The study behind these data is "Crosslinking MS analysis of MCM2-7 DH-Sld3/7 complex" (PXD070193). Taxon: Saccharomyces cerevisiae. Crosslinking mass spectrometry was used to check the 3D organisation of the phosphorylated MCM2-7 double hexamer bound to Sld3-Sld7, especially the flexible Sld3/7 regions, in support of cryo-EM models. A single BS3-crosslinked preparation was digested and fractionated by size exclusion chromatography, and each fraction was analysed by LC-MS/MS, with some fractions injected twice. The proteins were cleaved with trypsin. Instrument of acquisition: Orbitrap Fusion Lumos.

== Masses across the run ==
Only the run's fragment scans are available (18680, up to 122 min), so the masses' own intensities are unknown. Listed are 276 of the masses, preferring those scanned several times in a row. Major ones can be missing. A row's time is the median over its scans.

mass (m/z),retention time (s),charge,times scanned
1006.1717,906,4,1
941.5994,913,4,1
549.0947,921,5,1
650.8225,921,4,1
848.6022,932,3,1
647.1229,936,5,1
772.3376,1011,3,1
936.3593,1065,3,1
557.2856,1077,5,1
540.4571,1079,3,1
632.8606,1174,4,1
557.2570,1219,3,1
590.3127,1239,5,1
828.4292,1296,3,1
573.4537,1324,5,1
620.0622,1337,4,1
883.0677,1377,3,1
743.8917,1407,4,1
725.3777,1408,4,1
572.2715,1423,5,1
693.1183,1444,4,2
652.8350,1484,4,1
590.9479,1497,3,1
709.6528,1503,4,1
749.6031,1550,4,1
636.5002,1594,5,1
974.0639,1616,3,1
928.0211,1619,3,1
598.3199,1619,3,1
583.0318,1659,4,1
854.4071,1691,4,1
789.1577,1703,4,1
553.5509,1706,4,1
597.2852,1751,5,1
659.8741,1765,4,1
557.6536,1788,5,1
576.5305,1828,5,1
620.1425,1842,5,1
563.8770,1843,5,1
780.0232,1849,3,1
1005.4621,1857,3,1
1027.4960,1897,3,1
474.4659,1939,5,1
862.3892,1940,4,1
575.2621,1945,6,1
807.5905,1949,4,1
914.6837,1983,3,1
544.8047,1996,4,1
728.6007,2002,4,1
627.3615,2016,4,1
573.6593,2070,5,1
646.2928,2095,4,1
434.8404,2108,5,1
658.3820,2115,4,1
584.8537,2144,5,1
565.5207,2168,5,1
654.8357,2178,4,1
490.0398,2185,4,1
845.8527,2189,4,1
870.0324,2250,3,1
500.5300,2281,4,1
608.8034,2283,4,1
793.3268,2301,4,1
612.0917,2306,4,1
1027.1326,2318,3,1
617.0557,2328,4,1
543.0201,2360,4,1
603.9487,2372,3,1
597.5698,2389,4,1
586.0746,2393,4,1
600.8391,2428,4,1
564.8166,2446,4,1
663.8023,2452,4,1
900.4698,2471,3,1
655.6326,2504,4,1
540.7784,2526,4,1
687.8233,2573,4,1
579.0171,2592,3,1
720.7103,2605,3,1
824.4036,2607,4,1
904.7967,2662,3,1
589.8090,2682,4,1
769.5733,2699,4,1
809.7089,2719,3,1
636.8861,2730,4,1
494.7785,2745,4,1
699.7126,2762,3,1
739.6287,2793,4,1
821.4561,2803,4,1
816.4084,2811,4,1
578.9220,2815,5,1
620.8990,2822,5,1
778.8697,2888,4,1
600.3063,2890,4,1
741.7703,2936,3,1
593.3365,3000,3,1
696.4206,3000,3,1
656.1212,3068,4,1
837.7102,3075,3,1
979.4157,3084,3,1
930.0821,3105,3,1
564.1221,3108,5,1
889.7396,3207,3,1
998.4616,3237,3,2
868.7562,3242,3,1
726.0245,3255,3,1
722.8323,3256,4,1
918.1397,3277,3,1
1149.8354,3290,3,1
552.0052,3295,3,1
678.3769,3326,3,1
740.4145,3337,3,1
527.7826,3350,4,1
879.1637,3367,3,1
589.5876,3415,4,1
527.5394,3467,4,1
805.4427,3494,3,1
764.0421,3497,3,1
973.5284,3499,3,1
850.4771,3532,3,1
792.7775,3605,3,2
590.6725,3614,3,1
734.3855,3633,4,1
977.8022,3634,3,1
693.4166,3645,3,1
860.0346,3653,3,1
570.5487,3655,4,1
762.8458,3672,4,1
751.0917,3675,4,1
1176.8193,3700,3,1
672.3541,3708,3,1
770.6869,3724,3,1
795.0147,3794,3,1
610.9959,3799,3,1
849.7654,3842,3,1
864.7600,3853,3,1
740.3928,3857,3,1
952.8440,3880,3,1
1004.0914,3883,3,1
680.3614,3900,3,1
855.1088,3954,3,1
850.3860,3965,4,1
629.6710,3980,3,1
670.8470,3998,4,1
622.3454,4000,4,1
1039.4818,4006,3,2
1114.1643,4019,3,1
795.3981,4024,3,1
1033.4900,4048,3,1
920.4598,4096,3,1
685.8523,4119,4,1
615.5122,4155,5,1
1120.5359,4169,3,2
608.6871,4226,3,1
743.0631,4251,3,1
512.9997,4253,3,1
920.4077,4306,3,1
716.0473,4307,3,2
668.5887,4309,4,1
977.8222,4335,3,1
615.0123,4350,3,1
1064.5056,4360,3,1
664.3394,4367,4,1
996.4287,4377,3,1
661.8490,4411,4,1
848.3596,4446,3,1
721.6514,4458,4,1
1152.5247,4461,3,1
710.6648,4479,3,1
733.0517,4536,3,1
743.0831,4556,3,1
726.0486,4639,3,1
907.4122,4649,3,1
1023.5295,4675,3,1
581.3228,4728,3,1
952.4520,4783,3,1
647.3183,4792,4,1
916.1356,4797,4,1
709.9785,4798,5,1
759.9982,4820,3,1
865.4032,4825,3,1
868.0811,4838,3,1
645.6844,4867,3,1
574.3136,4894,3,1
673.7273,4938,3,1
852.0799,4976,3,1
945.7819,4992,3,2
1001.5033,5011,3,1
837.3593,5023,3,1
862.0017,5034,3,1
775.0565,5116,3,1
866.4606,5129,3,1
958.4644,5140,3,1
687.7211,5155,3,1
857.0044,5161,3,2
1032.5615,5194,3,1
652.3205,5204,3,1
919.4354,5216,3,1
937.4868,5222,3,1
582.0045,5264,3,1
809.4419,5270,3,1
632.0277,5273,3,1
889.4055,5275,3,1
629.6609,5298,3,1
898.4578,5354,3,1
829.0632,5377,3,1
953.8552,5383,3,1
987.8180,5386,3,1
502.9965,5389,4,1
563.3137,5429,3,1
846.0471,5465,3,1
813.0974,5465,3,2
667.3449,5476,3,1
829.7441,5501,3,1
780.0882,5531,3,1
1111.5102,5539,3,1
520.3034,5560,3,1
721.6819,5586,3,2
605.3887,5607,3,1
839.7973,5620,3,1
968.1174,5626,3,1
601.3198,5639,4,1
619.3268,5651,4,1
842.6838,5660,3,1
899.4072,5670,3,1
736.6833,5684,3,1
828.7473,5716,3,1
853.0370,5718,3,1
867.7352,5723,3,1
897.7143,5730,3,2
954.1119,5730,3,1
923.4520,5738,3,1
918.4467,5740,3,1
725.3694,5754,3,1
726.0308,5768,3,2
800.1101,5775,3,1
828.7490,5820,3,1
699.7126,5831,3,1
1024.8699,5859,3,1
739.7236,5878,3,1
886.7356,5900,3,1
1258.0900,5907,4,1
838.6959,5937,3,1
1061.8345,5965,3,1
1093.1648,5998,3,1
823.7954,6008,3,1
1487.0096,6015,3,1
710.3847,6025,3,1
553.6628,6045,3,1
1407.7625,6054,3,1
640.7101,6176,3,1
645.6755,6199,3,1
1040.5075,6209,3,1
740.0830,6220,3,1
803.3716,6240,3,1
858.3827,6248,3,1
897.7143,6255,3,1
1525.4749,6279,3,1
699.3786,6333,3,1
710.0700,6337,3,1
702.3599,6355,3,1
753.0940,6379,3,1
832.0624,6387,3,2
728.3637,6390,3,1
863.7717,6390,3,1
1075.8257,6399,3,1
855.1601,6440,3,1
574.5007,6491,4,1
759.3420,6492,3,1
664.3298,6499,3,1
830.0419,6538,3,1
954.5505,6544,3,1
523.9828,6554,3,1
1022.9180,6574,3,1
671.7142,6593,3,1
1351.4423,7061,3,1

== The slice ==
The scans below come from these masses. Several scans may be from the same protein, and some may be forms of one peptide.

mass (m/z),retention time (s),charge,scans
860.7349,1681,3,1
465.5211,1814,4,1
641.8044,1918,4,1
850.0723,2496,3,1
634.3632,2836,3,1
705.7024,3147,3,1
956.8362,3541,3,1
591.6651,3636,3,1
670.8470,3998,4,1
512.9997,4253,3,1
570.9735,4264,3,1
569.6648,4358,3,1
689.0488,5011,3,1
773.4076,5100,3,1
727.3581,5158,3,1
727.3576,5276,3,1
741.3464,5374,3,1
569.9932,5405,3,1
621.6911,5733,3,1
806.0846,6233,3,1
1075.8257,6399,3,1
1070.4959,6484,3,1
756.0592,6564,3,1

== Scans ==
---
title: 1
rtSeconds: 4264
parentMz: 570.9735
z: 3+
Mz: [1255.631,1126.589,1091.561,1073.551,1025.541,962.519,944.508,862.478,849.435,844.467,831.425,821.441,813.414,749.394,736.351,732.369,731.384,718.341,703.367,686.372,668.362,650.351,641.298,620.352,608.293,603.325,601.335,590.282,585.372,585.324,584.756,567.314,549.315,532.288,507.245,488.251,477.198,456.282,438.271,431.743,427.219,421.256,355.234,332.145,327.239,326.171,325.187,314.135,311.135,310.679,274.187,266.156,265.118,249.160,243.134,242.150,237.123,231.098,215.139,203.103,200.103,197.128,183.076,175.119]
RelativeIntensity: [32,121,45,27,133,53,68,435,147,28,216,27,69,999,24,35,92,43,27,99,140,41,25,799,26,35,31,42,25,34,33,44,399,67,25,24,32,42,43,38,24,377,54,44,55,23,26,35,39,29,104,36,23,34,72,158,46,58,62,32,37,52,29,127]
Peptide call: AGLLTETYLEAQFVR
Confidence: 0.99
Identified fragments: y1 = 175.119 | LT-H2O internal = 197.128 | AQ internal = 200.103 | TE-CO internal = 203.103 | LT internal = 215.139 | TE internal = 231.098 | TY-CO internal = 237.123 | b3 = 242.150 | LE internal = 243.134 | TY internal = 265.118 | y2 = 274.187 | y5 2+ = 310.679 | TET-H2O internal = 314.135 | a4 = 327.239 | TET internal = 332.145 | b4 = 355.234 | y3 = 421.256 | y7 2+ = 431.743 | b5-H2O = 438.271 | b5 = 456.282 | ETYL internal = 507.245 | y4-NH3 = 532.288 | y4 = 549.315 | b6-H2O = 567.314 | b6 = 585.324 | y5-NH3 = 603.325 | y5 = 620.352 | b7-H2O = 668.362 | b7 = 686.372 | y6-H2O = 731.384 | y6-NH3 = 732.369 | y6 = 749.394 | a8 = 821.441 | b8-H2O = 831.425 | y7-H2O = 844.467 | b8 = 849.435 | y7 = 862.478 | b9-H2O = 944.508 | b9 = 962.519 | y8 = 1025.541 | b10-H2O = 1073.551 | b10 = 1091.561 | y9 = 1126.589 | y10 = 1255.631

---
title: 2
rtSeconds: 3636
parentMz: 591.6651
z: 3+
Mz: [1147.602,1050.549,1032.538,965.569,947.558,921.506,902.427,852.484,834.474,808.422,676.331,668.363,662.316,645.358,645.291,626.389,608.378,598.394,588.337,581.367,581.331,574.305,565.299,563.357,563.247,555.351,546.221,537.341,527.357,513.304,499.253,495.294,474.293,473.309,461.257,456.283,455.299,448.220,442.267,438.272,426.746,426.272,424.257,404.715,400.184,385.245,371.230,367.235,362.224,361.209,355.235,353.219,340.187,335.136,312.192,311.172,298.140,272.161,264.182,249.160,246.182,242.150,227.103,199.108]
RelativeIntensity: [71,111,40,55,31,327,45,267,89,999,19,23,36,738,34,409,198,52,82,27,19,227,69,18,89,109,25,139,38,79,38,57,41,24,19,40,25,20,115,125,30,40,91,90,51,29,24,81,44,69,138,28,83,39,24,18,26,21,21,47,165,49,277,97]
Peptide call: [Acetyl]-LAKSIAPEIYGNLDVK
Confidence: 0.50
Other possibilities: LAK[Acetyl]SIAPEIYGNLDVK (0.35); another sequence or form (0.15)
Identified fragments (top candidate): PE-CO internal = 199.108 | PE internal = 227.103 | y2 = 246.182 | SIA internal = 272.161 | APE internal = 298.140 | YGN internal = 335.136 | PEI internal = 340.187 | b7-H2O 2+ = 353.219 | b3 = 355.235 | y3 = 361.209 | b7 2+ = 362.224 | GNLD internal = 400.184 | y7 2+ = 404.715 | b4-H2O = 424.257 | b8 2+ = 426.746 | b4 = 442.267 | IYGN internal = 448.220 | y4-H2O = 456.283 | y8 2+ = 461.257 | y4 = 474.293 | a5 = 527.357 | b5-H2O = 537.341 | b5 = 555.351 | y10-H2O 2+ = 565.299 | y10 2+ = 574.305 | y5 = 588.337 | a6 = 598.394 | b6-H2O = 608.378 | b6 = 626.389 | y6 = 645.358 | y7 = 808.422 | b8-H2O = 834.474 | b8 = 852.484 | y8 = 921.506 | b9-H2O = 947.558 | b9 = 965.569 | y9-H2O = 1032.538 | y9 = 1050.549 | y10 = 1147.602

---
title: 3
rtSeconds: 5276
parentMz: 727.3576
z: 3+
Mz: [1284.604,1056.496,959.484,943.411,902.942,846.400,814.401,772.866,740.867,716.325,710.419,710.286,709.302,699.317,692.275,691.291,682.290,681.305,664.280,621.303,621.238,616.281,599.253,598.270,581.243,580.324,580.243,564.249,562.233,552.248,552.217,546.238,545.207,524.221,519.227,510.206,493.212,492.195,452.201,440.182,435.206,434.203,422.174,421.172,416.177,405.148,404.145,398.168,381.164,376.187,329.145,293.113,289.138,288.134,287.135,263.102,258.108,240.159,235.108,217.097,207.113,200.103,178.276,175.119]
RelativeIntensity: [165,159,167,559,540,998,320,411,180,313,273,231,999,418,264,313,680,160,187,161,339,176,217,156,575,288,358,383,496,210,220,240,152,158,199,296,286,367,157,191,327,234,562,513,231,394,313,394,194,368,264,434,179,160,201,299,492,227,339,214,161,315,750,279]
Peptide call: FDILFLM[Oxidation]LDIPS[Dehydrated]RDDDEK
Confidence: 0.30
Other possibilities: FDILFLM[Oxidation]LDIPSRDDD[Dehydrated]EK (0.15); FDILFLM[Oxidation]LDIPSRD[Dehydrated]DDEK (0.15); FDILFLM[Oxidation]LDIPSRDD[Dehydrated]DEK (0.15); another sequence or form (0.25)
Identified fragments (top candidate): a2 = 235.108 | b2 = 263.102 | b3 = 376.187 | y5 = 621.238 | y12 2+ = 716.325 | y13-CH4SO 2+ = 740.867 | y13 2+ = 772.866 | y14-CH4SO 2+ = 814.401 | y14 2+ = 846.400 | y15 2+ = 902.942 | y8 = 943.411 | y16 2+ = 959.484 | y9 = 1056.496 | y11 = 1284.604

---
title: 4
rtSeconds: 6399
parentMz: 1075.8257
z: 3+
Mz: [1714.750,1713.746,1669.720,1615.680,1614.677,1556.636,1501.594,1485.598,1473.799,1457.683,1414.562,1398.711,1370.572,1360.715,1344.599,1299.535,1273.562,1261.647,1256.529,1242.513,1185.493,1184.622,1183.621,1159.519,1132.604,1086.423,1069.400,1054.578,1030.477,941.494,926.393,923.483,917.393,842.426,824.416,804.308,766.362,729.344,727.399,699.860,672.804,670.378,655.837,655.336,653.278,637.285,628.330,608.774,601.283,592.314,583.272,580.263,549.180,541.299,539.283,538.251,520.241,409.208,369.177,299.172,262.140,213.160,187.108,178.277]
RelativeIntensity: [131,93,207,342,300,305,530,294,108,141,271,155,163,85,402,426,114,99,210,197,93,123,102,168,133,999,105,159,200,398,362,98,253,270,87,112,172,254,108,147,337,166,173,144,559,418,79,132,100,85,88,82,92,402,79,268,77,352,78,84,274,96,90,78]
Peptide call: DPVTDEM[Oxidation]ILEGGALVLADNGIC[Carbamidomethyl]C[Carbamidomethyl]IDEFDK
Confidence: 0.98
Identified fragments: LV internal = 213.160 | y2 = 262.140 | GGAL internal = 299.172 | y3 = 409.208 | y4-H2O = 520.241 | y4 = 538.251 | C[Carbamidomethyl]C[Carbamidomethyl]ID internal = 549.180 | y5 = 653.278 | y6 = 766.362 | b7 = 804.308 | b8 = 917.393 | y7 = 926.393 | b9 = 1030.477 | y8-NH3 = 1069.400 | y8 = 1086.423 | b10 = 1159.519 | y10 = 1256.529 | b12 = 1273.562 | b13 = 1344.599 | y11 = 1370.572 | b14 = 1457.683 | y12 = 1485.598 | y13 = 1556.636 | y14 = 1669.720

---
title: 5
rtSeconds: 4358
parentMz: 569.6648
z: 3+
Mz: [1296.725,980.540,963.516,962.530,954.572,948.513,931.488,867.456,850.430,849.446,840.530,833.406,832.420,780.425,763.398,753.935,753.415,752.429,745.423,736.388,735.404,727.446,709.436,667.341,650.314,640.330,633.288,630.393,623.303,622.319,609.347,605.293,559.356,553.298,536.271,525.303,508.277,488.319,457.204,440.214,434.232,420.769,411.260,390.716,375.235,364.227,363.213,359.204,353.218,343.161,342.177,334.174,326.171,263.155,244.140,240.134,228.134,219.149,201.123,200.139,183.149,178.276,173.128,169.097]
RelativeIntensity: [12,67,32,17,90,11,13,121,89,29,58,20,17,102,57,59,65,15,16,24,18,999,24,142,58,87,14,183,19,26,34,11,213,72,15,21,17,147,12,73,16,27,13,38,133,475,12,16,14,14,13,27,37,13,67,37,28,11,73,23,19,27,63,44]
Peptide call: LSPLDNINLPAALLSR
Confidence: 0.99
Identified fragments: PA internal = 169.097 | a2 = 173.128 | NI-CO internal = 200.139 | b2 = 201.123 | NI internal = 228.134 | PAA internal = 240.134 | y2-H2O = 244.140 | PLD internal = 326.171 | NIN internal = 342.177 | LDN internal = 343.161 | LPAA internal = 353.218 | y7 2+ = 364.227 | y3 = 375.235 | b4 = 411.260 | y8 2+ = 420.769 | PLDN internal = 440.214 | DNIN internal = 457.204 | y4 = 488.319 | b5-H2O = 508.277 | PLDNI internal = 553.298 | y5 = 559.356 | b6-H2O = 622.319 | b6-NH3 = 623.303 | y6 = 630.393 | b6 = 640.330 | PLDNIN internal = 667.341 | y7-H2O = 709.436 | y7 = 727.446 | b7-H2O = 735.404 | b7-NH3 = 736.388 | y14-NH3 2+ = 745.423 | b7 = 753.415 | y14 2+ = 753.935 | y8 = 840.530 | b8-H2O = 849.446 | b8-NH3 = 850.430 | b8 = 867.456 | y9 = 954.572 | b9-H2O = 962.530 | b9-NH3 = 963.516 | b9 = 980.540 | y12 = 1296.725

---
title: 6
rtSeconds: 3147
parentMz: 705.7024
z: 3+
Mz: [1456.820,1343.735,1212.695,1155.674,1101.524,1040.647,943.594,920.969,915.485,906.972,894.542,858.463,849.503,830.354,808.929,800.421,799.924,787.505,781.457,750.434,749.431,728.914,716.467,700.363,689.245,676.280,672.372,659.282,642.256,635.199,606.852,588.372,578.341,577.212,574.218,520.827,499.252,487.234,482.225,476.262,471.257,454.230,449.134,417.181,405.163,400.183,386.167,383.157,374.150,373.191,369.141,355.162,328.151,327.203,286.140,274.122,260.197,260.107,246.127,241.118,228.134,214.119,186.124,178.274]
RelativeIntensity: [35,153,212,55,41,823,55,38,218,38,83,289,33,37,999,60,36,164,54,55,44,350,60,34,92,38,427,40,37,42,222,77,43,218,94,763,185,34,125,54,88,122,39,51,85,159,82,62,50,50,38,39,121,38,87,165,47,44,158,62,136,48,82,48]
Peptide call: GDINVC[Carbamidomethyl]LMGDPGVAKSQLLK
Confidence: 0.99
Identified fragments: NV-CO internal = 186.124 | NV internal = 214.119 | IN internal = 228.134 | C[Carbamidomethyl]L-CO internal = 246.127 | VC[Carbamidomethyl] internal = 260.107 | y2 = 260.197 | C[Carbamidomethyl]L internal = 274.122 | b3 = 286.140 | INV internal = 327.203 | VC[Carbamidomethyl]L internal = 373.191 | NVC[Carbamidomethyl] internal = 374.150 | b4-NH3 = 383.157 | b4 = 400.183 | C[Carbamidomethyl]LM internal = 405.163 | LMGD internal = 417.181 | a5 = 471.257 | b5-NH3 = 482.225 | INVC[Carbamidomethyl] internal = 487.234 | b5 = 499.252 | y10 2+ = 520.827 | y11 2+ = 578.341 | y5 = 588.372 | y12 2+ = 606.852 | b6-NH3 = 642.256 | b6 = 659.282 | y13 2+ = 672.372 | y6 = 716.467 | y14 2+ = 728.914 | y7 = 787.505 | y15-H2O 2+ = 799.924 | y15-NH3 2+ = 800.421 | y15 2+ = 808.929 | y16 2+ = 858.463 | y17-NH3 2+ = 906.972 | y17 2+ = 915.485 | y9 = 943.594 | y10 = 1040.647 | y11 = 1155.674 | y12 = 1212.695 | y13 = 1343.735 | y14 = 1456.820

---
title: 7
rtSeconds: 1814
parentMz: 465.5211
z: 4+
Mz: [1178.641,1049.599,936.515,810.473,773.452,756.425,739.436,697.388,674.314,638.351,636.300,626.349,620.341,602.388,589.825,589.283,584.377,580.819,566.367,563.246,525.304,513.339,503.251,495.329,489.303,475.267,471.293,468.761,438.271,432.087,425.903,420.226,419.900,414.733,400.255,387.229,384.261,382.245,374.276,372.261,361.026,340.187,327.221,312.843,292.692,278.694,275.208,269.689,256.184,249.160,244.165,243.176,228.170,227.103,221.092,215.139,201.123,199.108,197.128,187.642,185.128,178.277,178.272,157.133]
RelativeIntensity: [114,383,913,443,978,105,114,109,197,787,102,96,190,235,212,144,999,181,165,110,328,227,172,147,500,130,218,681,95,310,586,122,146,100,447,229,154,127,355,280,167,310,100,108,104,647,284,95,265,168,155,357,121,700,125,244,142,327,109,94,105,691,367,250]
Peptide call: LAKSIAPEIYGNLDVKK
Confidence: 0.99
Identified fragments: a2 = 157.133 | b2 = 185.128 | y3 2+ = 187.642 | PE-CO internal = 199.108 | SI internal = 201.123 | YG internal = 221.092 | PE internal = 227.103 | VK internal = 228.170 | y2 = 275.208 | b6 2+ = 292.692 | y8 3+ = 312.843 | PEI internal = 340.187 | a4 = 372.261 | y3 = 374.276 | b4-H2O = 382.245 | y7 2+ = 387.229 | b4 = 400.255 | y11 3+ = 425.903 | y8 2+ = 468.761 | y4-H2O = 471.293 | y4 = 489.303 | b5-H2O = 495.329 | PEIY internal = 503.251 | b5 = 513.339 | y9 2+ = 525.304 | b6-H2O = 566.367 | y10-H2O 2+ = 580.819 | b6 = 584.377 | y10 2+ = 589.825 | y5 = 602.388 | b12-H2O 2+ = 620.341 | y11 2+ = 638.351 | PEIYGN internal = 674.314 | y7-NH3 = 756.425 | y7 = 773.452 | b8 = 810.473 | y8 = 936.515 | y9 = 1049.599 | y10 = 1178.641

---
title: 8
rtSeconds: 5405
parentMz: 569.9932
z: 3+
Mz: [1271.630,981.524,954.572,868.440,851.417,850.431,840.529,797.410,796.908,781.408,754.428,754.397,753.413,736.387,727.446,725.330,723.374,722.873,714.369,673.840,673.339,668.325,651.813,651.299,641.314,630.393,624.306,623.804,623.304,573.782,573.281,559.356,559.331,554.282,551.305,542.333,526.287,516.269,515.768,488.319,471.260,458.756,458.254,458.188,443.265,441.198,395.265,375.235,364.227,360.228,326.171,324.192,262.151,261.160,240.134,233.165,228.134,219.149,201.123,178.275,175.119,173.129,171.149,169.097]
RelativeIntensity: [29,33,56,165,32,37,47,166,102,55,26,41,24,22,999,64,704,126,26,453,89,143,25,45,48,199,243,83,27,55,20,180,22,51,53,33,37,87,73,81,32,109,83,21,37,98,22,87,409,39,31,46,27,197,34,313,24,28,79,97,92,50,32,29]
Compared with scan 5, the neutral mass is about 0.99 Da heavier. Recurring here: that scan's y3, y4, y5, y6, y7, y7 2+, y8 and y9. Shifted by that mass, divided by the ion's charge: scan 5's b6 to 641.314, b7 to 754.397, b8 to 868.440, b9 to 981.524, y14 2+ to 754.428.
Peptide call: LSPLDN[Deamidated]INLPAALLSR
Confidence: 0.99
Identified fragments: PA internal = 169.097 | a2 = 173.129 | y1 = 175.119 | b2 = 201.123 | IN internal = 228.134 | PAA internal = 240.134 | y2 = 262.151 | PLD internal = 326.171 | y7 2+ = 364.227 | y3 = 375.235 | PLDN[Deamidated] internal = 441.198 | DN[Deamidated]IN internal = 458.188 | y4 = 488.319 | b5 = 526.287 | y5-NH3 = 542.333 | PLDN[Deamidated]I internal = 554.282 | y5 = 559.356 | b6-H2O = 623.304 | y6 = 630.393 | b6 = 641.314 | PLDN[Deamidated]IN internal = 668.325 | y7 = 727.446 | b7-H2O = 736.387 | b7 = 754.397 | y14 2+ = 754.428 | y8 = 840.529 | b8-H2O = 850.431 | b8-NH3 = 851.417 | b8 = 868.440 | y9 = 954.572 | b9 = 981.524

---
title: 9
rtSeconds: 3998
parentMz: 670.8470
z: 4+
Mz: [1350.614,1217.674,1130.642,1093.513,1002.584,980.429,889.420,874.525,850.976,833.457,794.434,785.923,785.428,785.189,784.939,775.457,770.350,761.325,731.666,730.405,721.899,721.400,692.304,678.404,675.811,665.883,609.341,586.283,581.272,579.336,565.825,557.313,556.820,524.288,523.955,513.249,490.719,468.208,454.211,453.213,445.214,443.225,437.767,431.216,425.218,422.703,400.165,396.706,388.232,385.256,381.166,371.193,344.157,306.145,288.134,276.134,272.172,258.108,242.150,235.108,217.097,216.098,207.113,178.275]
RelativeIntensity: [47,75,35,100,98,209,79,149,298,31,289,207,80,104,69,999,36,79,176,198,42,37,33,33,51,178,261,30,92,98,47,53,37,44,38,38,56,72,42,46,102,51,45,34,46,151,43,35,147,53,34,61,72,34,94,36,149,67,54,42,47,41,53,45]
Peptide call: FSAFQE[Dehydrated]C[Carbamidomethyl]KIQELSQQVPVGHIPR
Confidence: 0.85
Other possibilities: another sequence or form (0.15)
Identified fragments: a2 = 207.113 | SQ internal = 216.098 | b2-H2O = 217.097 | b2 = 235.108 | IQ internal = 242.150 | QE internal = 258.108 | y2 = 272.172 | FQ internal = 276.134 | b3-H2O = 288.134 | b3 = 306.145 | SQQ internal = 344.157 | IQE internal = 371.193 | y3 = 385.256 | y7 2+ = 388.232 | E[Dehydrated]C[Carbamidomethyl]K internal = 400.165 | a4 = 425.218 | y8 2+ = 437.767 | SQQV internal = 443.225 | b4 = 453.213 | b8 2+ = 490.719 | E[Dehydrated]C[Carbamidomethyl]KI internal = 513.249 | y10-NH3 2+ = 557.313 | y10 2+ = 565.825 | y5 = 579.336 | b5 = 581.272 | y11 2+ = 609.341 | y12 2+ = 665.883 | b11 2+ = 675.811 | y6 = 678.404 | b6 = 692.304 | y13-H2O 2+ = 721.400 | y13-H2O 2+ isotope = 721.899 | y13 2+ = 730.405 | y7 = 775.457 | y14-H2O 2+ = 785.428 | y14-NH3 2+ = 785.923 | y14 2+ = 794.434 | y15 2+ = 850.976 | y8 = 874.525 | b8 = 980.429 | y9 = 1002.584 | b9 = 1093.513 | y10 = 1130.642 | y11 = 1217.674 | b11 = 1350.614

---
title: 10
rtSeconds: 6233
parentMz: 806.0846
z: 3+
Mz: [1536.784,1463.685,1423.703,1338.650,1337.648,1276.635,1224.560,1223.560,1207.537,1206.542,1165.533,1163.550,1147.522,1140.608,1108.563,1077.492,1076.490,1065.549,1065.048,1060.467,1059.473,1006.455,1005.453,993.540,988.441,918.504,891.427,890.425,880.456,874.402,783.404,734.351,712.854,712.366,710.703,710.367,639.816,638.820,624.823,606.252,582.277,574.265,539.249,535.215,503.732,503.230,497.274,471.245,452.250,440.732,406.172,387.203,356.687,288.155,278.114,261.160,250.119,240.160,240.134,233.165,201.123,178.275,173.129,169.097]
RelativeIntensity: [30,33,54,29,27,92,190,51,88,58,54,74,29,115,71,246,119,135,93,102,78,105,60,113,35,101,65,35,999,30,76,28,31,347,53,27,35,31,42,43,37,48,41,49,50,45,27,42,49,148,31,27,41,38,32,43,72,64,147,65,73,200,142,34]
Peptide call: SLSPGDIVDVTGIFLPAPYTGFK plus a sodium ion in place of a proton (+21.982 Da), site not determined
Confidence: 0.40
Other possibilities: another sequence or form (0.60)
Identified fragments: PA internal = 169.097 | a2 = 173.129 | b2 = 201.123 | IF-CO internal = 233.165 | IF internal = 261.160 | b3 = 288.155 | y6 2+ = 356.687 | y8 2+ = 440.732 | y4 = 452.250 | y9 2+ = 497.274 | b6-H2O = 539.249 | y20 3+ = 710.367 | y20 3+ isotope = 710.703 | y6 = 712.366 | y7 = 783.404 | y8 = 880.456 | y9 = 993.540 | y20 2+ = 1065.048 | y20 2+ isotope = 1065.549 | y21 2+ = 1108.563 | y10 = 1140.608 | b12 = 1163.550 | b13 = 1276.635 | b14 = 1423.703 | b15 = 1536.784

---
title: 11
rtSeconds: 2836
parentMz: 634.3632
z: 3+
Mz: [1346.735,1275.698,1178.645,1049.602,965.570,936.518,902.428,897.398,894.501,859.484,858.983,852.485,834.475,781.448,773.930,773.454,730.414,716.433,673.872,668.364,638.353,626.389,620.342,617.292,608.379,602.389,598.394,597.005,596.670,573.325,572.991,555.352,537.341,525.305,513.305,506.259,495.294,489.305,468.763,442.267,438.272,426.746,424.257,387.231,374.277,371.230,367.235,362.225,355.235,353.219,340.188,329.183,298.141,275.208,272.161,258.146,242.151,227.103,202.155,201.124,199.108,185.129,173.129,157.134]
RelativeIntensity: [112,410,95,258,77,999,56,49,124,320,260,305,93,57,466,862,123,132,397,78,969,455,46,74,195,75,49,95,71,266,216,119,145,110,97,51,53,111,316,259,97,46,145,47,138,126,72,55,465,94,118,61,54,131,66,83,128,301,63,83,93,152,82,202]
Against scan 7, this peptide measures about 42.01 Da heavier. Shared peaks include scan 7's y7, y7 2+, y8, y8 2+, y9, y9 2+, y10 and y11 2+. Moved by the same mass: that scan's b4 to 442.267, b5 to 555.352, b6 to 626.389, b8 to 852.485.
Peptide call: LAK[Acetyl]SIAPEIYGNLDVKK
Confidence: 0.85
Other possibilities: another sequence or form (0.15)
Identified fragments: a2 = 157.134 | SI-CO internal = 173.129 | b2 = 185.129 | PE-CO internal = 199.108 | SI internal = 201.124 | PE internal = 227.103 | AK[Acetyl] internal = 242.151 | K[Acetyl]S internal = 258.146 | SIA internal = 272.161 | y2 = 275.208 | APE internal = 298.141 | AK[Acetyl]S internal = 329.183 | PEI internal = 340.188 | b7-H2O 2+ = 353.219 | b3 = 355.235 | b7 2+ = 362.225 | K[Acetyl]SI internal = 371.230 | y3 = 374.277 | y7 2+ = 387.231 | b4-H2O = 424.257 | b8 2+ = 426.746 | b4 = 442.267 | y8 2+ = 468.763 | y4 = 489.305 | y9 2+ = 525.305 | b5-H2O = 537.341 | b5 = 555.352 | y15 3+ = 572.991 | y15 3+ isotope = 573.325 | y16 3+ = 596.670 | y16 3+ isotope = 597.005 | a6 = 598.394 | y5 = 602.389 | b6-H2O = 608.379 | b6 = 626.389 | y11 2+ = 638.353 | y12 2+ = 673.872 | y6 = 716.433 | y13 2+ = 730.414 | y7 = 773.454 | y14 2+ = 773.930 | b8-H2O = 834.475 | b8 = 852.485 | y15 2+ = 858.983 | y15 2+ isotope = 859.484 | y16 2+ = 894.501 | y8 = 936.518 | b9 = 965.570 | y9 = 1049.602 | y10 = 1178.645 | y11 = 1275.698 | y12 = 1346.735

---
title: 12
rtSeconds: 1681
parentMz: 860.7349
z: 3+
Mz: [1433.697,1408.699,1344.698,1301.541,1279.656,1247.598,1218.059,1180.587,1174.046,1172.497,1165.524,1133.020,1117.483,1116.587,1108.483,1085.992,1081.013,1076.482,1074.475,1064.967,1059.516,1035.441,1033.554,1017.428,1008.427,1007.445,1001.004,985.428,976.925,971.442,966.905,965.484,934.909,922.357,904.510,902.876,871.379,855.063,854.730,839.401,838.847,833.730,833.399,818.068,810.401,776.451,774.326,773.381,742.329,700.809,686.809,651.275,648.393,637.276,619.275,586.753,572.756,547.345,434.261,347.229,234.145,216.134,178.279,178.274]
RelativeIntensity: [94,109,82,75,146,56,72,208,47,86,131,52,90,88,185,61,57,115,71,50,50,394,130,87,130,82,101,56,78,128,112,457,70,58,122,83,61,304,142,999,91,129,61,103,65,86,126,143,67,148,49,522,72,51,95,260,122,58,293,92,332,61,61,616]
Peptide call: M[Oxidation]DESDRTAIHEVM[Oxidation]EQQTISISK
Confidence: 0.99
Identified fragments: y2-H2O = 216.134 | y2 = 234.145 | y3 = 347.229 | y4 = 434.261 | y5 = 547.345 | b10 2+ = 586.753 | y6 = 648.393 | b11 2+ = 651.275 | b12 2+ = 700.809 | y13 2+ = 773.381 | b13 2+ = 774.326 | y7 = 776.451 | b14 2+ = 838.847 | precursor-CH4SO 3+ = 839.401 | precursor-H2O 3+ = 854.730 | precursor-NH3 3+ = 855.063 | b15 2+ = 902.876 | y8 = 904.510 | b8 = 922.357 | b16 2+ = 966.905 | b9-CH4SO = 971.442 | a9 = 1007.445 | b17-H2O 2+ = 1008.427 | b17 2+ = 1017.428 | y9 = 1033.554 | b9 = 1035.441 | b18-H2O 2+ = 1064.967 | b19-H2O 2+ = 1108.483 | y10-CH4SO = 1116.587 | b19 2+ = 1117.483 | b20-NH3 2+ = 1165.524 | b10 = 1172.497 | y10 = 1180.587 | y11 = 1279.656 | b11 = 1301.541 | y12-CH4SO = 1344.698 | y12 = 1408.699

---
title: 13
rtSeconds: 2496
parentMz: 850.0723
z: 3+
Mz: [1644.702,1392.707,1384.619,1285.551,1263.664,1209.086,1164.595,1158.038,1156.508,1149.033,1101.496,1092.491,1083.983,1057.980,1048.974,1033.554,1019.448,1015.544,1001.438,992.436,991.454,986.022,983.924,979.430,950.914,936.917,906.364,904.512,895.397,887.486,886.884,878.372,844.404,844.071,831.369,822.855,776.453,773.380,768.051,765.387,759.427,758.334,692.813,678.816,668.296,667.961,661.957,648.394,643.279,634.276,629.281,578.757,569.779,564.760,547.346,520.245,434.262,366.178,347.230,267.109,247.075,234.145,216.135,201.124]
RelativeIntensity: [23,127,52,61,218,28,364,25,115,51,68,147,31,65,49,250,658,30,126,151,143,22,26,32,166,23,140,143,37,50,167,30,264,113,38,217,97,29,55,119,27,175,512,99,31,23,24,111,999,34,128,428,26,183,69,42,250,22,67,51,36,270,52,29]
Compared with scan 12, the neutral mass is about 31.99 Da lighter. Shared peaks include that scan's y2, y3, y4, y5, y6, y7, y8 and y9. Moved by the same mass, divided by the ion's charge: scan 12's b13 2+ to 758.334, b14 2+ to 822.855, b15 2+ to 886.884, b16 2+ to 950.914, b17 2+ to 1001.438.
Peptide call: MDESDRTAIHEVMEQQTISISK
Confidence: 0.99
Identified fragments: IS internal = 201.124 | y2-H2O = 216.135 | y2 = 234.145 | b2 = 247.075 | HE internal = 267.109 | y3 = 347.230 | HEV internal = 366.178 | y4 = 434.262 | y5 = 547.346 | b10 2+ = 578.757 | b11-H2O 2+ = 634.276 | b11 2+ = 643.279 | y6 = 648.394 | b12 2+ = 692.813 | b13 2+ = 758.334 | y7-NH3 = 759.427 | y13 2+ = 765.387 | y20 3+ = 768.051 | y7 = 776.453 | b14 2+ = 822.855 | precursor-H2O 3+ = 844.071 | precursor-NH3 3+ = 844.404 | b15-NH3 2+ = 878.372 | b15 2+ = 886.884 | y8-NH3 = 887.486 | y8 = 904.512 | b8 = 906.364 | b16 2+ = 950.914 | y17 2+ = 986.022 | a9 = 991.454 | b17-H2O 2+ = 992.436 | b17 2+ = 1001.438 | y9-H2O = 1015.544 | b9 = 1019.448 | y9 = 1033.554 | b18-H2O 2+ = 1048.974 | b18 2+ = 1057.980 | b19-H2O 2+ = 1092.491 | b19 2+ = 1101.496 | b20-H2O 2+ = 1149.033 | b10 = 1156.508 | b20 2+ = 1158.038 | y10 = 1164.595 | y21 2+ = 1209.086 | y11 = 1263.664 | b11 = 1285.551 | b12 = 1384.619 | y12 = 1392.707 | b14 = 1644.702

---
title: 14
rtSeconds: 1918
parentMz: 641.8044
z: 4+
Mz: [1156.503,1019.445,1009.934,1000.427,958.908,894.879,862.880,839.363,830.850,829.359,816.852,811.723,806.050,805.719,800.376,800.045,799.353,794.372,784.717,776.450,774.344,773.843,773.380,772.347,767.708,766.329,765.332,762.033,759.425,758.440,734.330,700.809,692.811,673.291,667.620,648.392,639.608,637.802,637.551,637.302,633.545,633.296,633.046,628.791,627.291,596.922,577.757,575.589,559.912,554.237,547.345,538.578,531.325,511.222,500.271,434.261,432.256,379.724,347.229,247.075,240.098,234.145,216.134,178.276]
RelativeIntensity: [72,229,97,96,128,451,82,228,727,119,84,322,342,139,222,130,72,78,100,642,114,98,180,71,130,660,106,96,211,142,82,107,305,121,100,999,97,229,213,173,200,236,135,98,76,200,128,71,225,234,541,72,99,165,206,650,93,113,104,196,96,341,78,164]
Compared with scan 12, the neutral mass is about 15.99 Da lighter. The peaks in common include scan 12's y2, y3, y4, y5, y6, y7 and y13 2+. Shifted by that mass, divided by the ion's charge: that scan's b9 to 1019.445, b10 to 1156.503, b12 2+ to 692.811, b13 2+ to 766.329, b14 2+ to 830.850.
Peptide call: MDESDRTAIHEVM[Oxidation]EQQTISISK
Confidence: 0.99
Identified fragments: y2-H2O = 216.134 | y2 = 234.145 | b2 = 247.075 | y3 = 347.229 | y7-H2O 2+ = 379.724 | y4 = 434.261 | b13 3+ = 511.222 | y5 = 547.345 | b14 3+ = 554.237 | b15 3+ = 596.922 | precursor-H2O 4+ = 637.302 | precursor-NH3 4+ = 637.551 | precursor-NH3 4+ isotope = 637.802 | b16 3+ = 639.608 | y6 = 648.392 | b17 3+ = 673.291 | b12 2+ = 692.811 | y7-H2O = 758.440 | y7-NH3 = 759.425 | b13 2+ = 766.329 | y13 2+ = 773.380 | y7 = 776.450 | y21 3+ = 811.723 | b14 2+ = 830.850 | b15 2+ = 894.879 | b16 2+ = 958.908 | b17-H2O 2+ = 1000.427 | b9 = 1019.445 | b10 = 1156.503

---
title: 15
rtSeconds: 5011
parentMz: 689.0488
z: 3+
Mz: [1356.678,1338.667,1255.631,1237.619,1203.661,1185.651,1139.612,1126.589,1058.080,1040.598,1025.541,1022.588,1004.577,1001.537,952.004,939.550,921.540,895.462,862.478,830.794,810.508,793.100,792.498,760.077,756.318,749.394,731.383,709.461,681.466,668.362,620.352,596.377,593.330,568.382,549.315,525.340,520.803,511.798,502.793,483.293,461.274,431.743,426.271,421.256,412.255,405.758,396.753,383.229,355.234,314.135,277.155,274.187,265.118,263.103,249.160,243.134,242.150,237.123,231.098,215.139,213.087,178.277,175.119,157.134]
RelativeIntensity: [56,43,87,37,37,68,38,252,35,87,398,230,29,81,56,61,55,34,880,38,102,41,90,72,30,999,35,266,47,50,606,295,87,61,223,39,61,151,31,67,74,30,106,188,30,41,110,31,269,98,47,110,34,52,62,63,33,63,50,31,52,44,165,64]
Peptide call: ALK[Acetyl]AGLLTETYLEAQFVR
Confidence: 0.45
Other possibilities: [Acetyl]-ALKAGLLTETYLEAQFVR (0.30); another sequence or form (0.25)
Identified fragments (top candidate): a2 = 157.134 | y1 = 175.119 | TE-H2O internal = 213.087 | LT internal = 215.139 | TE internal = 231.098 | TY-CO internal = 237.123 | b5 2+ = 242.150 | LE internal = 243.134 | YL-CO internal = 249.160 | TY internal = 265.118 | y2 = 274.187 | YL internal = 277.155 | b3 = 355.234 | b8-H2O 2+ = 396.753 | b8 2+ = 405.758 | LK[Acetyl]AG internal = 412.255 | y3 = 421.256 | b4 = 426.271 | y7 2+ = 431.743 | b9-H2O 2+ = 461.274 | b5 = 483.293 | b10-H2O 2+ = 511.798 | b10 2+ = 520.803 | y4 = 549.315 | a6 = 568.382 | b11-H2O 2+ = 593.330 | b6 = 596.377 | y5 = 620.352 | a7 = 681.466 | b7 = 709.461 | y6-H2O = 731.383 | y6 = 749.394 | b8-H2O = 792.498 | b8 = 810.508 | y7 = 862.478 | b9-H2O = 921.540 | b9 = 939.550 | b10-H2O = 1022.588 | y8 = 1025.541 | b10 = 1040.598 | y9 = 1126.589 | b11-H2O = 1185.651 | b11 = 1203.661 | y10-H2O = 1237.619 | y10 = 1255.631 | y11-H2O = 1338.667 | y11 = 1356.678

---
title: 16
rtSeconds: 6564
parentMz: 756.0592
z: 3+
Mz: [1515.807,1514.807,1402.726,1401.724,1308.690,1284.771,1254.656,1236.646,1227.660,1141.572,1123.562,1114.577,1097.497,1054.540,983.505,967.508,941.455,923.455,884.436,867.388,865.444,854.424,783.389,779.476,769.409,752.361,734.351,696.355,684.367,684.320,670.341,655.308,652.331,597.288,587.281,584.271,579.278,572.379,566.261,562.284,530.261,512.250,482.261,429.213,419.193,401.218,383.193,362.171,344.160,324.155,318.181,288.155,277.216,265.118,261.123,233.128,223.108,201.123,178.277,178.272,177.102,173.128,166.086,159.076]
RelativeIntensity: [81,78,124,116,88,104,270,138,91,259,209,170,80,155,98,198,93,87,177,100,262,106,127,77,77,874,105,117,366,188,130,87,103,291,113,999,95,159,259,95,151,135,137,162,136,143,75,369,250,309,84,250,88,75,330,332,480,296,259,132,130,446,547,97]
Peptide call: SLSPGDIVDVTGIFLPAPYTGF
Confidence: 0.99
Identified fragments: TG internal = 159.076 | y1 = 166.086 | a2 = 173.128 | b2 = 201.123 | y2 = 223.108 | PY-CO internal = 233.128 | PY internal = 261.123 | YT internal = 265.118 | b3 = 288.155 | GIF internal = 318.181 | y3 = 324.155 | PYT-H2O internal = 344.160 | PYT internal = 362.171 | PGDI internal = 383.193 | PYTG internal = 419.193 | PAPY internal = 429.213 | PGDIV internal = 482.261 | PAPYT internal = 530.261 | y5-H2O = 566.261 | y5 = 584.271 | PAPYTG internal = 587.281 | PGDIVD internal = 597.288 | b7-H2O = 652.331 | y6 = 655.308 | b7 = 670.341 | y7-H2O = 734.351 | y7 = 752.361 | b8 = 769.409 | y8 = 865.444 | b9 = 884.436 | b10 = 983.505 | b12-H2O = 1123.562 | b12 = 1141.572 | b13-H2O = 1236.646 | b13 = 1254.656 | b14 = 1401.724 | b14 isotope = 1402.726 | b15 = 1514.807 | b15 isotope = 1515.807

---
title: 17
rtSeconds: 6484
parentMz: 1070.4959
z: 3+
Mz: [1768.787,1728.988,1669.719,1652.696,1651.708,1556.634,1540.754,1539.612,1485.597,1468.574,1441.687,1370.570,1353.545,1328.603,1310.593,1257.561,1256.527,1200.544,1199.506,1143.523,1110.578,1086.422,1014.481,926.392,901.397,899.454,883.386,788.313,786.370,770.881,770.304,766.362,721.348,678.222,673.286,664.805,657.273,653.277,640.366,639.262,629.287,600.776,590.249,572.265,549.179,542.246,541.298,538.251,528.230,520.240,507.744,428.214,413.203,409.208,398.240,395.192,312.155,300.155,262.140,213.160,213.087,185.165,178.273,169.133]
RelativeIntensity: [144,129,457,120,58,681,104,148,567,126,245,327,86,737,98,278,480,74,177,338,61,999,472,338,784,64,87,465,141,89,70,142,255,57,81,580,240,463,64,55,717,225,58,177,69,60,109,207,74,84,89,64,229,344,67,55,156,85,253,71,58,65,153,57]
Relative to scan 4, the neutral mass is about 15.99 Da lighter. Shared peaks include that scan's y6, y7, y8, y10, y11, y12, y13 and y14. Moved by the same mass: scan 4's b7 to 788.313, b8 to 901.397, b9 to 1014.481, b10 to 1143.523, b12 to 1257.561.
Peptide call: DPVTDEMILEGGALVLADNGIC[Carbamidomethyl]C[Carbamidomethyl]IDEFDK
Confidence: 0.95
Other possibilities: PDVTDEMILEGGALVLADNGIC[Carbamidomethyl]C[Carbamidomethyl]IDEFDK (0.05)
Identified fragments (top candidate): LV-CO internal = 185.165 | b2 = 213.087 | LV internal = 213.160 | y2 = 262.140 | LEG internal = 300.155 | b3 = 312.155 | b4-H2O = 395.192 | y3 = 409.208 | b4 = 413.203 | y4-H2O = 520.240 | b5 = 528.230 | y4 = 538.251 | PVTDE internal = 542.246 | C[Carbamidomethyl]C[Carbamidomethyl]ID internal = 549.179 | b6-H2O = 639.262 | y5 = 653.277 | b6 = 657.273 | PVTDEM internal = 673.286 | y6 = 766.362 | b7-H2O = 770.304 | b7 = 788.313 | b8-H2O = 883.386 | b8 = 901.397 | y7 = 926.392 | b9 = 1014.481 | y8 = 1086.422 | b10 = 1143.523 | y9 = 1199.506 | b11 = 1200.544 | y10 = 1256.527 | b12 = 1257.561 | b13-H2O = 1310.593 | b13 = 1328.603 | y11-NH3 = 1353.545 | y11 = 1370.570 | b14 = 1441.687 | y12-NH3 = 1468.574 | y12 = 1485.597 | y13-NH3 = 1539.612 | b15 = 1540.754 | y13 = 1556.634 | y14-H2O = 1651.708 | y14-NH3 = 1652.696 | y14 = 1669.719 | y15 = 1768.787

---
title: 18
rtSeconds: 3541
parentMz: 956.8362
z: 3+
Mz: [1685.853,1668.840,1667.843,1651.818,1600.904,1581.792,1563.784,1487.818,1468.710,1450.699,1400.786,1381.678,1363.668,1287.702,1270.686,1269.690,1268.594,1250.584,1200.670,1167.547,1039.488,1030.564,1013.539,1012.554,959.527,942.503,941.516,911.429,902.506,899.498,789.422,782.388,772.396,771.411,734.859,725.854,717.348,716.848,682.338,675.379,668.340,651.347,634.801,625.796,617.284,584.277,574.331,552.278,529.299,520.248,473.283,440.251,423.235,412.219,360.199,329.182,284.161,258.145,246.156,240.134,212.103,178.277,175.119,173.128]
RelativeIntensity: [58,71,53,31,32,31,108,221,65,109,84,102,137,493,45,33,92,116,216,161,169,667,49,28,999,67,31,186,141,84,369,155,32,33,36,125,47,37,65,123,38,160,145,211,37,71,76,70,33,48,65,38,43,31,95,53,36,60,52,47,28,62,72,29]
Peptide call: TAIHEVMEQQTISISK[Acetyl]AGINTTLNAR
Confidence: 0.90
Identified fragments: y1 = 175.119 | SK[Acetyl]-H2O internal = 240.134 | y2 = 246.156 | SK[Acetyl] internal = 258.145 | SK[Acetyl]A internal = 329.182 | y3 = 360.199 | b4 = 423.235 | y4 = 473.283 | b9 2+ = 520.248 | b5 = 552.278 | y5 = 574.331 | b10 2+ = 584.277 | b11-H2O 2+ = 625.796 | b11 2+ = 634.801 | b6 = 651.347 | y6 = 675.379 | b12-H2O 2+ = 682.338 | b13-H2O 2+ = 725.854 | b13 2+ = 734.859 | y7-H2O = 771.411 | y7-NH3 = 772.396 | b7 = 782.388 | y7 = 789.422 | y8 = 902.506 | b8 = 911.429 | y9-H2O = 941.516 | y9-NH3 = 942.503 | y9 = 959.527 | y10-H2O = 1012.554 | y10-NH3 = 1013.539 | y10 = 1030.564 | b9 = 1039.488 | b10 = 1167.547 | y11 = 1200.670 | b11-H2O = 1250.584 | b11 = 1268.594 | y12-H2O = 1269.690 | y12-NH3 = 1270.686 | y12 = 1287.702 | b12-H2O = 1363.668 | b12 = 1381.678 | y13 = 1400.786 | b13-H2O = 1450.699 | b13 = 1468.710 | y14 = 1487.818 | b14-H2O = 1563.784 | b14 = 1581.792 | y15 = 1600.904 | b15 = 1668.840

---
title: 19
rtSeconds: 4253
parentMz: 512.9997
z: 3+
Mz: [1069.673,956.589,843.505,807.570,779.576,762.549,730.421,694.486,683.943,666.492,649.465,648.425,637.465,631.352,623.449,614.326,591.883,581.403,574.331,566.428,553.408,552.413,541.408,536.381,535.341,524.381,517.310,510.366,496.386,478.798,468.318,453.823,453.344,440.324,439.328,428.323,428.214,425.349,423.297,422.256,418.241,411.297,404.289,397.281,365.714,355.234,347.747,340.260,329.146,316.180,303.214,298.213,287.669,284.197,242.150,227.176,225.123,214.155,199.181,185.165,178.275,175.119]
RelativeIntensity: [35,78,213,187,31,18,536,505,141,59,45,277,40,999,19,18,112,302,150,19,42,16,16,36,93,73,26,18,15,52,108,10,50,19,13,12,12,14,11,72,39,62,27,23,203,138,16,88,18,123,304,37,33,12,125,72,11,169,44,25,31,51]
Peptide call: [Acetyl]-KALLLLLVGGVDKR
Confidence: 0.65
Other possibilities: K[Acetyl]ALLLLLVGGVDKR (0.25)
Identified fragments (top candidate): y1 = 175.119 | LL-CO internal = 199.181 | a2 = 214.155 | b2-NH3 = 225.123 | LL internal = 227.176 | b2 = 242.150 | y5 2+ = 287.669 | ALL internal = 298.213 | y2 = 303.214 | y6 2+ = 316.180 | GGVD internal = 329.146 | LLL internal = 340.260 | b6 2+ = 347.747 | b3 = 355.234 | y7 2+ = 365.714 | b7 2+ = 404.289 | ALLL internal = 411.297 | y3 = 418.241 | y8 2+ = 422.256 | LLLV internal = 439.328 | a4 = 440.324 | LLLL internal = 453.344 | b8 2+ = 453.823 | b4 = 468.318 | y9 2+ = 478.798 | y4 = 517.310 | y10 2+ = 535.341 | a5 = 553.408 | y5 = 574.331 | b5 = 581.403 | y11 2+ = 591.883 | y6-NH3 = 614.326 | y6 = 631.352 | y12 2+ = 648.425 | a6 = 666.492 | y13 2+ = 683.943 | b6 = 694.486 | y7 = 730.421 | a7 = 779.576 | b7 = 807.570 | y8 = 843.505 | y9 = 956.589 | y10 = 1069.673

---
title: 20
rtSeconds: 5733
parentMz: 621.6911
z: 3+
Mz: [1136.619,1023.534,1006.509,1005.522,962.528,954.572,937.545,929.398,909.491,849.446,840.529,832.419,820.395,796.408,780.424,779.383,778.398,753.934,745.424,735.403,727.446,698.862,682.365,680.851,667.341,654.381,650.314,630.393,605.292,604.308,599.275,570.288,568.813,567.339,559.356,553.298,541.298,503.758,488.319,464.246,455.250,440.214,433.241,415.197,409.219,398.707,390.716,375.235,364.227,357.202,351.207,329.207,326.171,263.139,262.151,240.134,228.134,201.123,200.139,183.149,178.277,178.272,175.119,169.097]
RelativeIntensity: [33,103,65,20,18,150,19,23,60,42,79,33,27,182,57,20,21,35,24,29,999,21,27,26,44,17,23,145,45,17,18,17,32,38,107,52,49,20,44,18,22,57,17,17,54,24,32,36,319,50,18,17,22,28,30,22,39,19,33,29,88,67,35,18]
Compared with scan 5, the neutral mass is about 156.08 Da heavier. The peaks in common include that scan's y4, y5, y6, y7, y7 2+, y8, y9 and y14 2+.
Peptide call: RLSPLDNINLPAALLSR
Confidence: 0.90
Identified fragments: PA internal = 169.097 | y1 = 175.119 | NI-CO internal = 200.139 | LS internal = 201.123 | NI internal = 228.134 | PAA internal = 240.134 | y2 = 262.151 | PLD internal = 326.171 | y7 2+ = 364.227 | y3 = 375.235 | PLDN internal = 440.214 | y4 = 488.319 | PLDNI internal = 553.298 | y5 = 559.356 | y6 = 630.393 | PLDNIN internal = 667.341 | y7 = 727.446 | y14-NH3 2+ = 745.424 | y14 2+ = 753.934 | y8 = 840.529 | y9-NH3 = 937.545 | y9 = 954.572

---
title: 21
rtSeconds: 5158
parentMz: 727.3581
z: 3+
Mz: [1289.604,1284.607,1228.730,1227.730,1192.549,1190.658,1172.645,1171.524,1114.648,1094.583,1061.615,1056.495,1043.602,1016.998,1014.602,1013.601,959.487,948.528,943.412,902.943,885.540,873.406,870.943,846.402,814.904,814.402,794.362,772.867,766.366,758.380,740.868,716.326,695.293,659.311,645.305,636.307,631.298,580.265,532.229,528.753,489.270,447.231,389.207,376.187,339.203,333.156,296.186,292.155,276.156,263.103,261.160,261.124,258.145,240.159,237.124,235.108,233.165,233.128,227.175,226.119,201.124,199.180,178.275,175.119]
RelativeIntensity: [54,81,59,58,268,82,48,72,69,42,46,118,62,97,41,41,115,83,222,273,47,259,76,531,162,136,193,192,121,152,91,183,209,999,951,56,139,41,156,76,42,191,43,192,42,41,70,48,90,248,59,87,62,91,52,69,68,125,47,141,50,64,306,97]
Peptide call: FDILFLM[Oxidation]LDIPSRDDD[Dehydrated]EK
Confidence: 0.25
Other possibilities: FDILFLM[Oxidation]LDIPSRD[Dehydrated]DDEK (0.20); FDILFLM[Oxidation]LDIPSRDD[Dehydrated]DEK (0.20); FDILFLM[Oxidation]LDIPS[Dehydrated]RDDDEK (0.20)
Identified fragments (top candidate): a2 = 235.108 | y2-H2O = 258.145 | b2 = 263.103 | y2 = 276.156 | b3 = 376.187 | b4 = 489.270 | y9 2+ = 528.753 | y12 2+ = 716.326 | y13-CH4SO 2+ = 740.868 | y13 2+ = 772.867 | y14-CH4SO 2+ = 814.402 | y14-CH4SO 2+ isotope = 814.904 | y14 2+ = 846.402 | y15-CH4SO 2+ = 870.943 | y15 2+ = 902.943 | y8 = 943.412 | y16 2+ = 959.487 | y17 2+ = 1016.998 | y9 = 1056.495 | y10 = 1171.524 | y11 = 1284.607

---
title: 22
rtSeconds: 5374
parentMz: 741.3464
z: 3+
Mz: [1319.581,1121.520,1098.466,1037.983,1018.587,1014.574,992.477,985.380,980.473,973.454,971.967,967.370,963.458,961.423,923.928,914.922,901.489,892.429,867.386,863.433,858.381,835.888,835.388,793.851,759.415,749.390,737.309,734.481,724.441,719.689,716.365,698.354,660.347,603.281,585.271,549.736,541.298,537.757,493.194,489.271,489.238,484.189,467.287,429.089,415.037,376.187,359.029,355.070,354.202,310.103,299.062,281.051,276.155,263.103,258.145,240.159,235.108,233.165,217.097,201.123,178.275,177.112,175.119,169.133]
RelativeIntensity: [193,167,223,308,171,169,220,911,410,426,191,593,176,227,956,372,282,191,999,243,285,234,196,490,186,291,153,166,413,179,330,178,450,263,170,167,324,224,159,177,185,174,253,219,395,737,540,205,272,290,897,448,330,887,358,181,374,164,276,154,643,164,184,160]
Peptide call: FDILFLM[Oxidation]LDIPSRDDDEK + an aluminium ion in place of three protons (+23.958 Da) (site open)
Confidence: 0.90
Identified fragments: a2 = 235.108 | y2-H2O = 258.145 | b2 = 263.103 | y2 = 276.155 | b3 = 376.187 | y8-H2O 2+ = 484.189 | LM[Oxidation]LD internal = 489.238 | b4 = 489.271 | y8 2+ = 493.194 | y9 2+ = 549.736 | y12 2+ = 737.309 | y13 2+ = 793.851 | y14-CH4SO 2+ = 835.388 | y14-CH4SO 2+ isotope = 835.888 | y14-H2O 2+ = 858.381 | y14 2+ = 867.386 | y15-H2O 2+ = 914.922 | y15 2+ = 923.928 | y8-H2O = 967.370 | y16 2+ = 980.473 | y8 = 985.380 | y17 2+ = 1037.983 | y9 = 1098.466

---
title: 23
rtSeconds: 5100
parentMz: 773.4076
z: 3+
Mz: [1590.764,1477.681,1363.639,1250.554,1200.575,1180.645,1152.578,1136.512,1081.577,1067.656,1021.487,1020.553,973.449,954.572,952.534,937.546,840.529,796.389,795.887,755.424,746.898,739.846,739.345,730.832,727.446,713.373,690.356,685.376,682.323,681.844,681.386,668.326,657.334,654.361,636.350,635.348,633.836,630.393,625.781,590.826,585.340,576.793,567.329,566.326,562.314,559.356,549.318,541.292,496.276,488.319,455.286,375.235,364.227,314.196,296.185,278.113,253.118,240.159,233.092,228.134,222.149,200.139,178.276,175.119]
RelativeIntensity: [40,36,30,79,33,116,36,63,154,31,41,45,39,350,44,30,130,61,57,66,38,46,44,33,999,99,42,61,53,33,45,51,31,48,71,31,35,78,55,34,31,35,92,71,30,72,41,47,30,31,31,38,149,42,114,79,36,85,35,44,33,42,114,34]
Peptide call: YNPRLS[Phospho]PLDNINLPAALLSR as its M+1 isotope
Confidence: 0.99
Identified fragments: y1 = 175.119 | NI-CO internal = 200.139 | NI internal = 228.134 | b2 = 278.113 | y7 2+ = 364.227 | y3 = 375.235 | y4 = 488.319 | y5 = 559.356 | b10-H3PO4 2+ = 576.793 | b10 2+ = 625.781 | y6 = 630.393 | b11 2+ = 682.323 | b12-H3PO4 2+ = 690.356 | b6-H3PO4 = 713.373 | y7 = 727.446 | b12-NH3 2+ = 730.832 | b12 2+ = 739.345 | b12 2+ isotope = 739.846 | b13-H3PO4 2+ = 746.898 | b13 2+ = 795.887 | b13 2+ isotope = 796.389 | y8 = 840.529 | y9-NH3 = 937.546 | y9 = 954.572 | y18 2+ = 1020.553 | b8 = 1021.487 | y10 = 1067.656 | b9 = 1136.512 | b10-H3PO4 = 1152.578 | b10 = 1250.554 | b11 = 1363.639 | b12 = 1477.681 | b13 = 1590.764

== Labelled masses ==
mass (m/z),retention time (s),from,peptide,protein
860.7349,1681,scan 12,M[Oxidation]DESDRTAIHEVM[Oxidation]EQQTISISK,MCM7
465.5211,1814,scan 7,LAKSIAPEIYGNLDVKK,MCM7
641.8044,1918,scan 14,MDESDRTAIHEVM[Oxidation]EQQTISISK,MCM7
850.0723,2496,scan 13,MDESDRTAIHEVMEQQTISISK,MCM7
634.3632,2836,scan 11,LAK[Acetyl]SIAPEIYGNLDVKK,MCM7
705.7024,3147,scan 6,GDINVC[Carbamidomethyl]LMGDPGVAKSQLLK,MCM7
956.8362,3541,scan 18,TAIHEVMEQQTISISK[Acetyl]AGINTTLNAR,MCM7
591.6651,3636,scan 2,[Acetyl]-LAKSIAPEIYGNLDVK (site uncertain),MCM7
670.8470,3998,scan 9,FSAFQE[Dehydrated]C[Carbamidomethyl]KIQELSQQVPVGHIPR,MCM7
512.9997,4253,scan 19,[Acetyl]-KALLLLLVGGVDKR (site uncertain),MCM7
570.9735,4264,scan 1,AGLLTETYLEAQFVR,MCM7
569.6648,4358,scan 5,LSPLDNINLPAALLSR,MCM7
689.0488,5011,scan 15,ALK[Acetyl]AGLLTETYLEAQFVR (only a guess),"MCM7, if the peptide is right"
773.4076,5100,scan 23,YNPRLS[Phospho]PLDNINLPAALLSR as its M+1 isotope,MCM7
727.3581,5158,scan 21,FDILFLM[Oxidation]LDIPSRDDD[Dehydrated]EK (site uncertain),MCM7
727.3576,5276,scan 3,FDILFLM[Oxidation]LDIPS[Dehydrated]RDDDEK (only a guess),"MCM7, if the peptide is right"
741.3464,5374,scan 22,FDILFLM[Oxidation]LDIPSRDDDEK with an aluminium ion in place of three protons (+23.958 Da) (unlocalised),MCM7
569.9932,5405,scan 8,LSPLDN[Deamidated]INLPAALLSR,MCM7
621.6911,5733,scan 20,RLSPLDNINLPAALLSR,MCM7
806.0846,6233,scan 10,"SLSPGDIVDVTGIFLPAPYTGFK, carrying a sodium ion in place of a proton (+21.982 Da) at an undetermined site (only a guess)","MCM7, if the peptide is right"
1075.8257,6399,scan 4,DPVTDEM[Oxidation]ILEGGALVLADNGIC[Carbamidomethyl]C[Carbamidomethyl]IDEFDK,MCM7
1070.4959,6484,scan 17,DPVTDEMILEGGALVLADNGIC[Carbamidomethyl]C[Carbamidomethyl]IDEFDK,MCM7
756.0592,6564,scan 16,SLSPGDIVDVTGIFLPAPYTGF,MCM7

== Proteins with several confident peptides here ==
- Scans 1, 2, 4, 5, 6, 7, 8, 9, 11, 12, 13, 14, 16, 17, 18, 19, 20, 21, 22 and 23: 14 peptides of DNA replication licensing factor MCM7 (MCM7, P38132). These scans cover residues 307-329, 342-363, 368-382, 414-443, 452-471, 500-560 and 574-611 of its 845 residues. Scans 3, 10 and 15 may belong here too.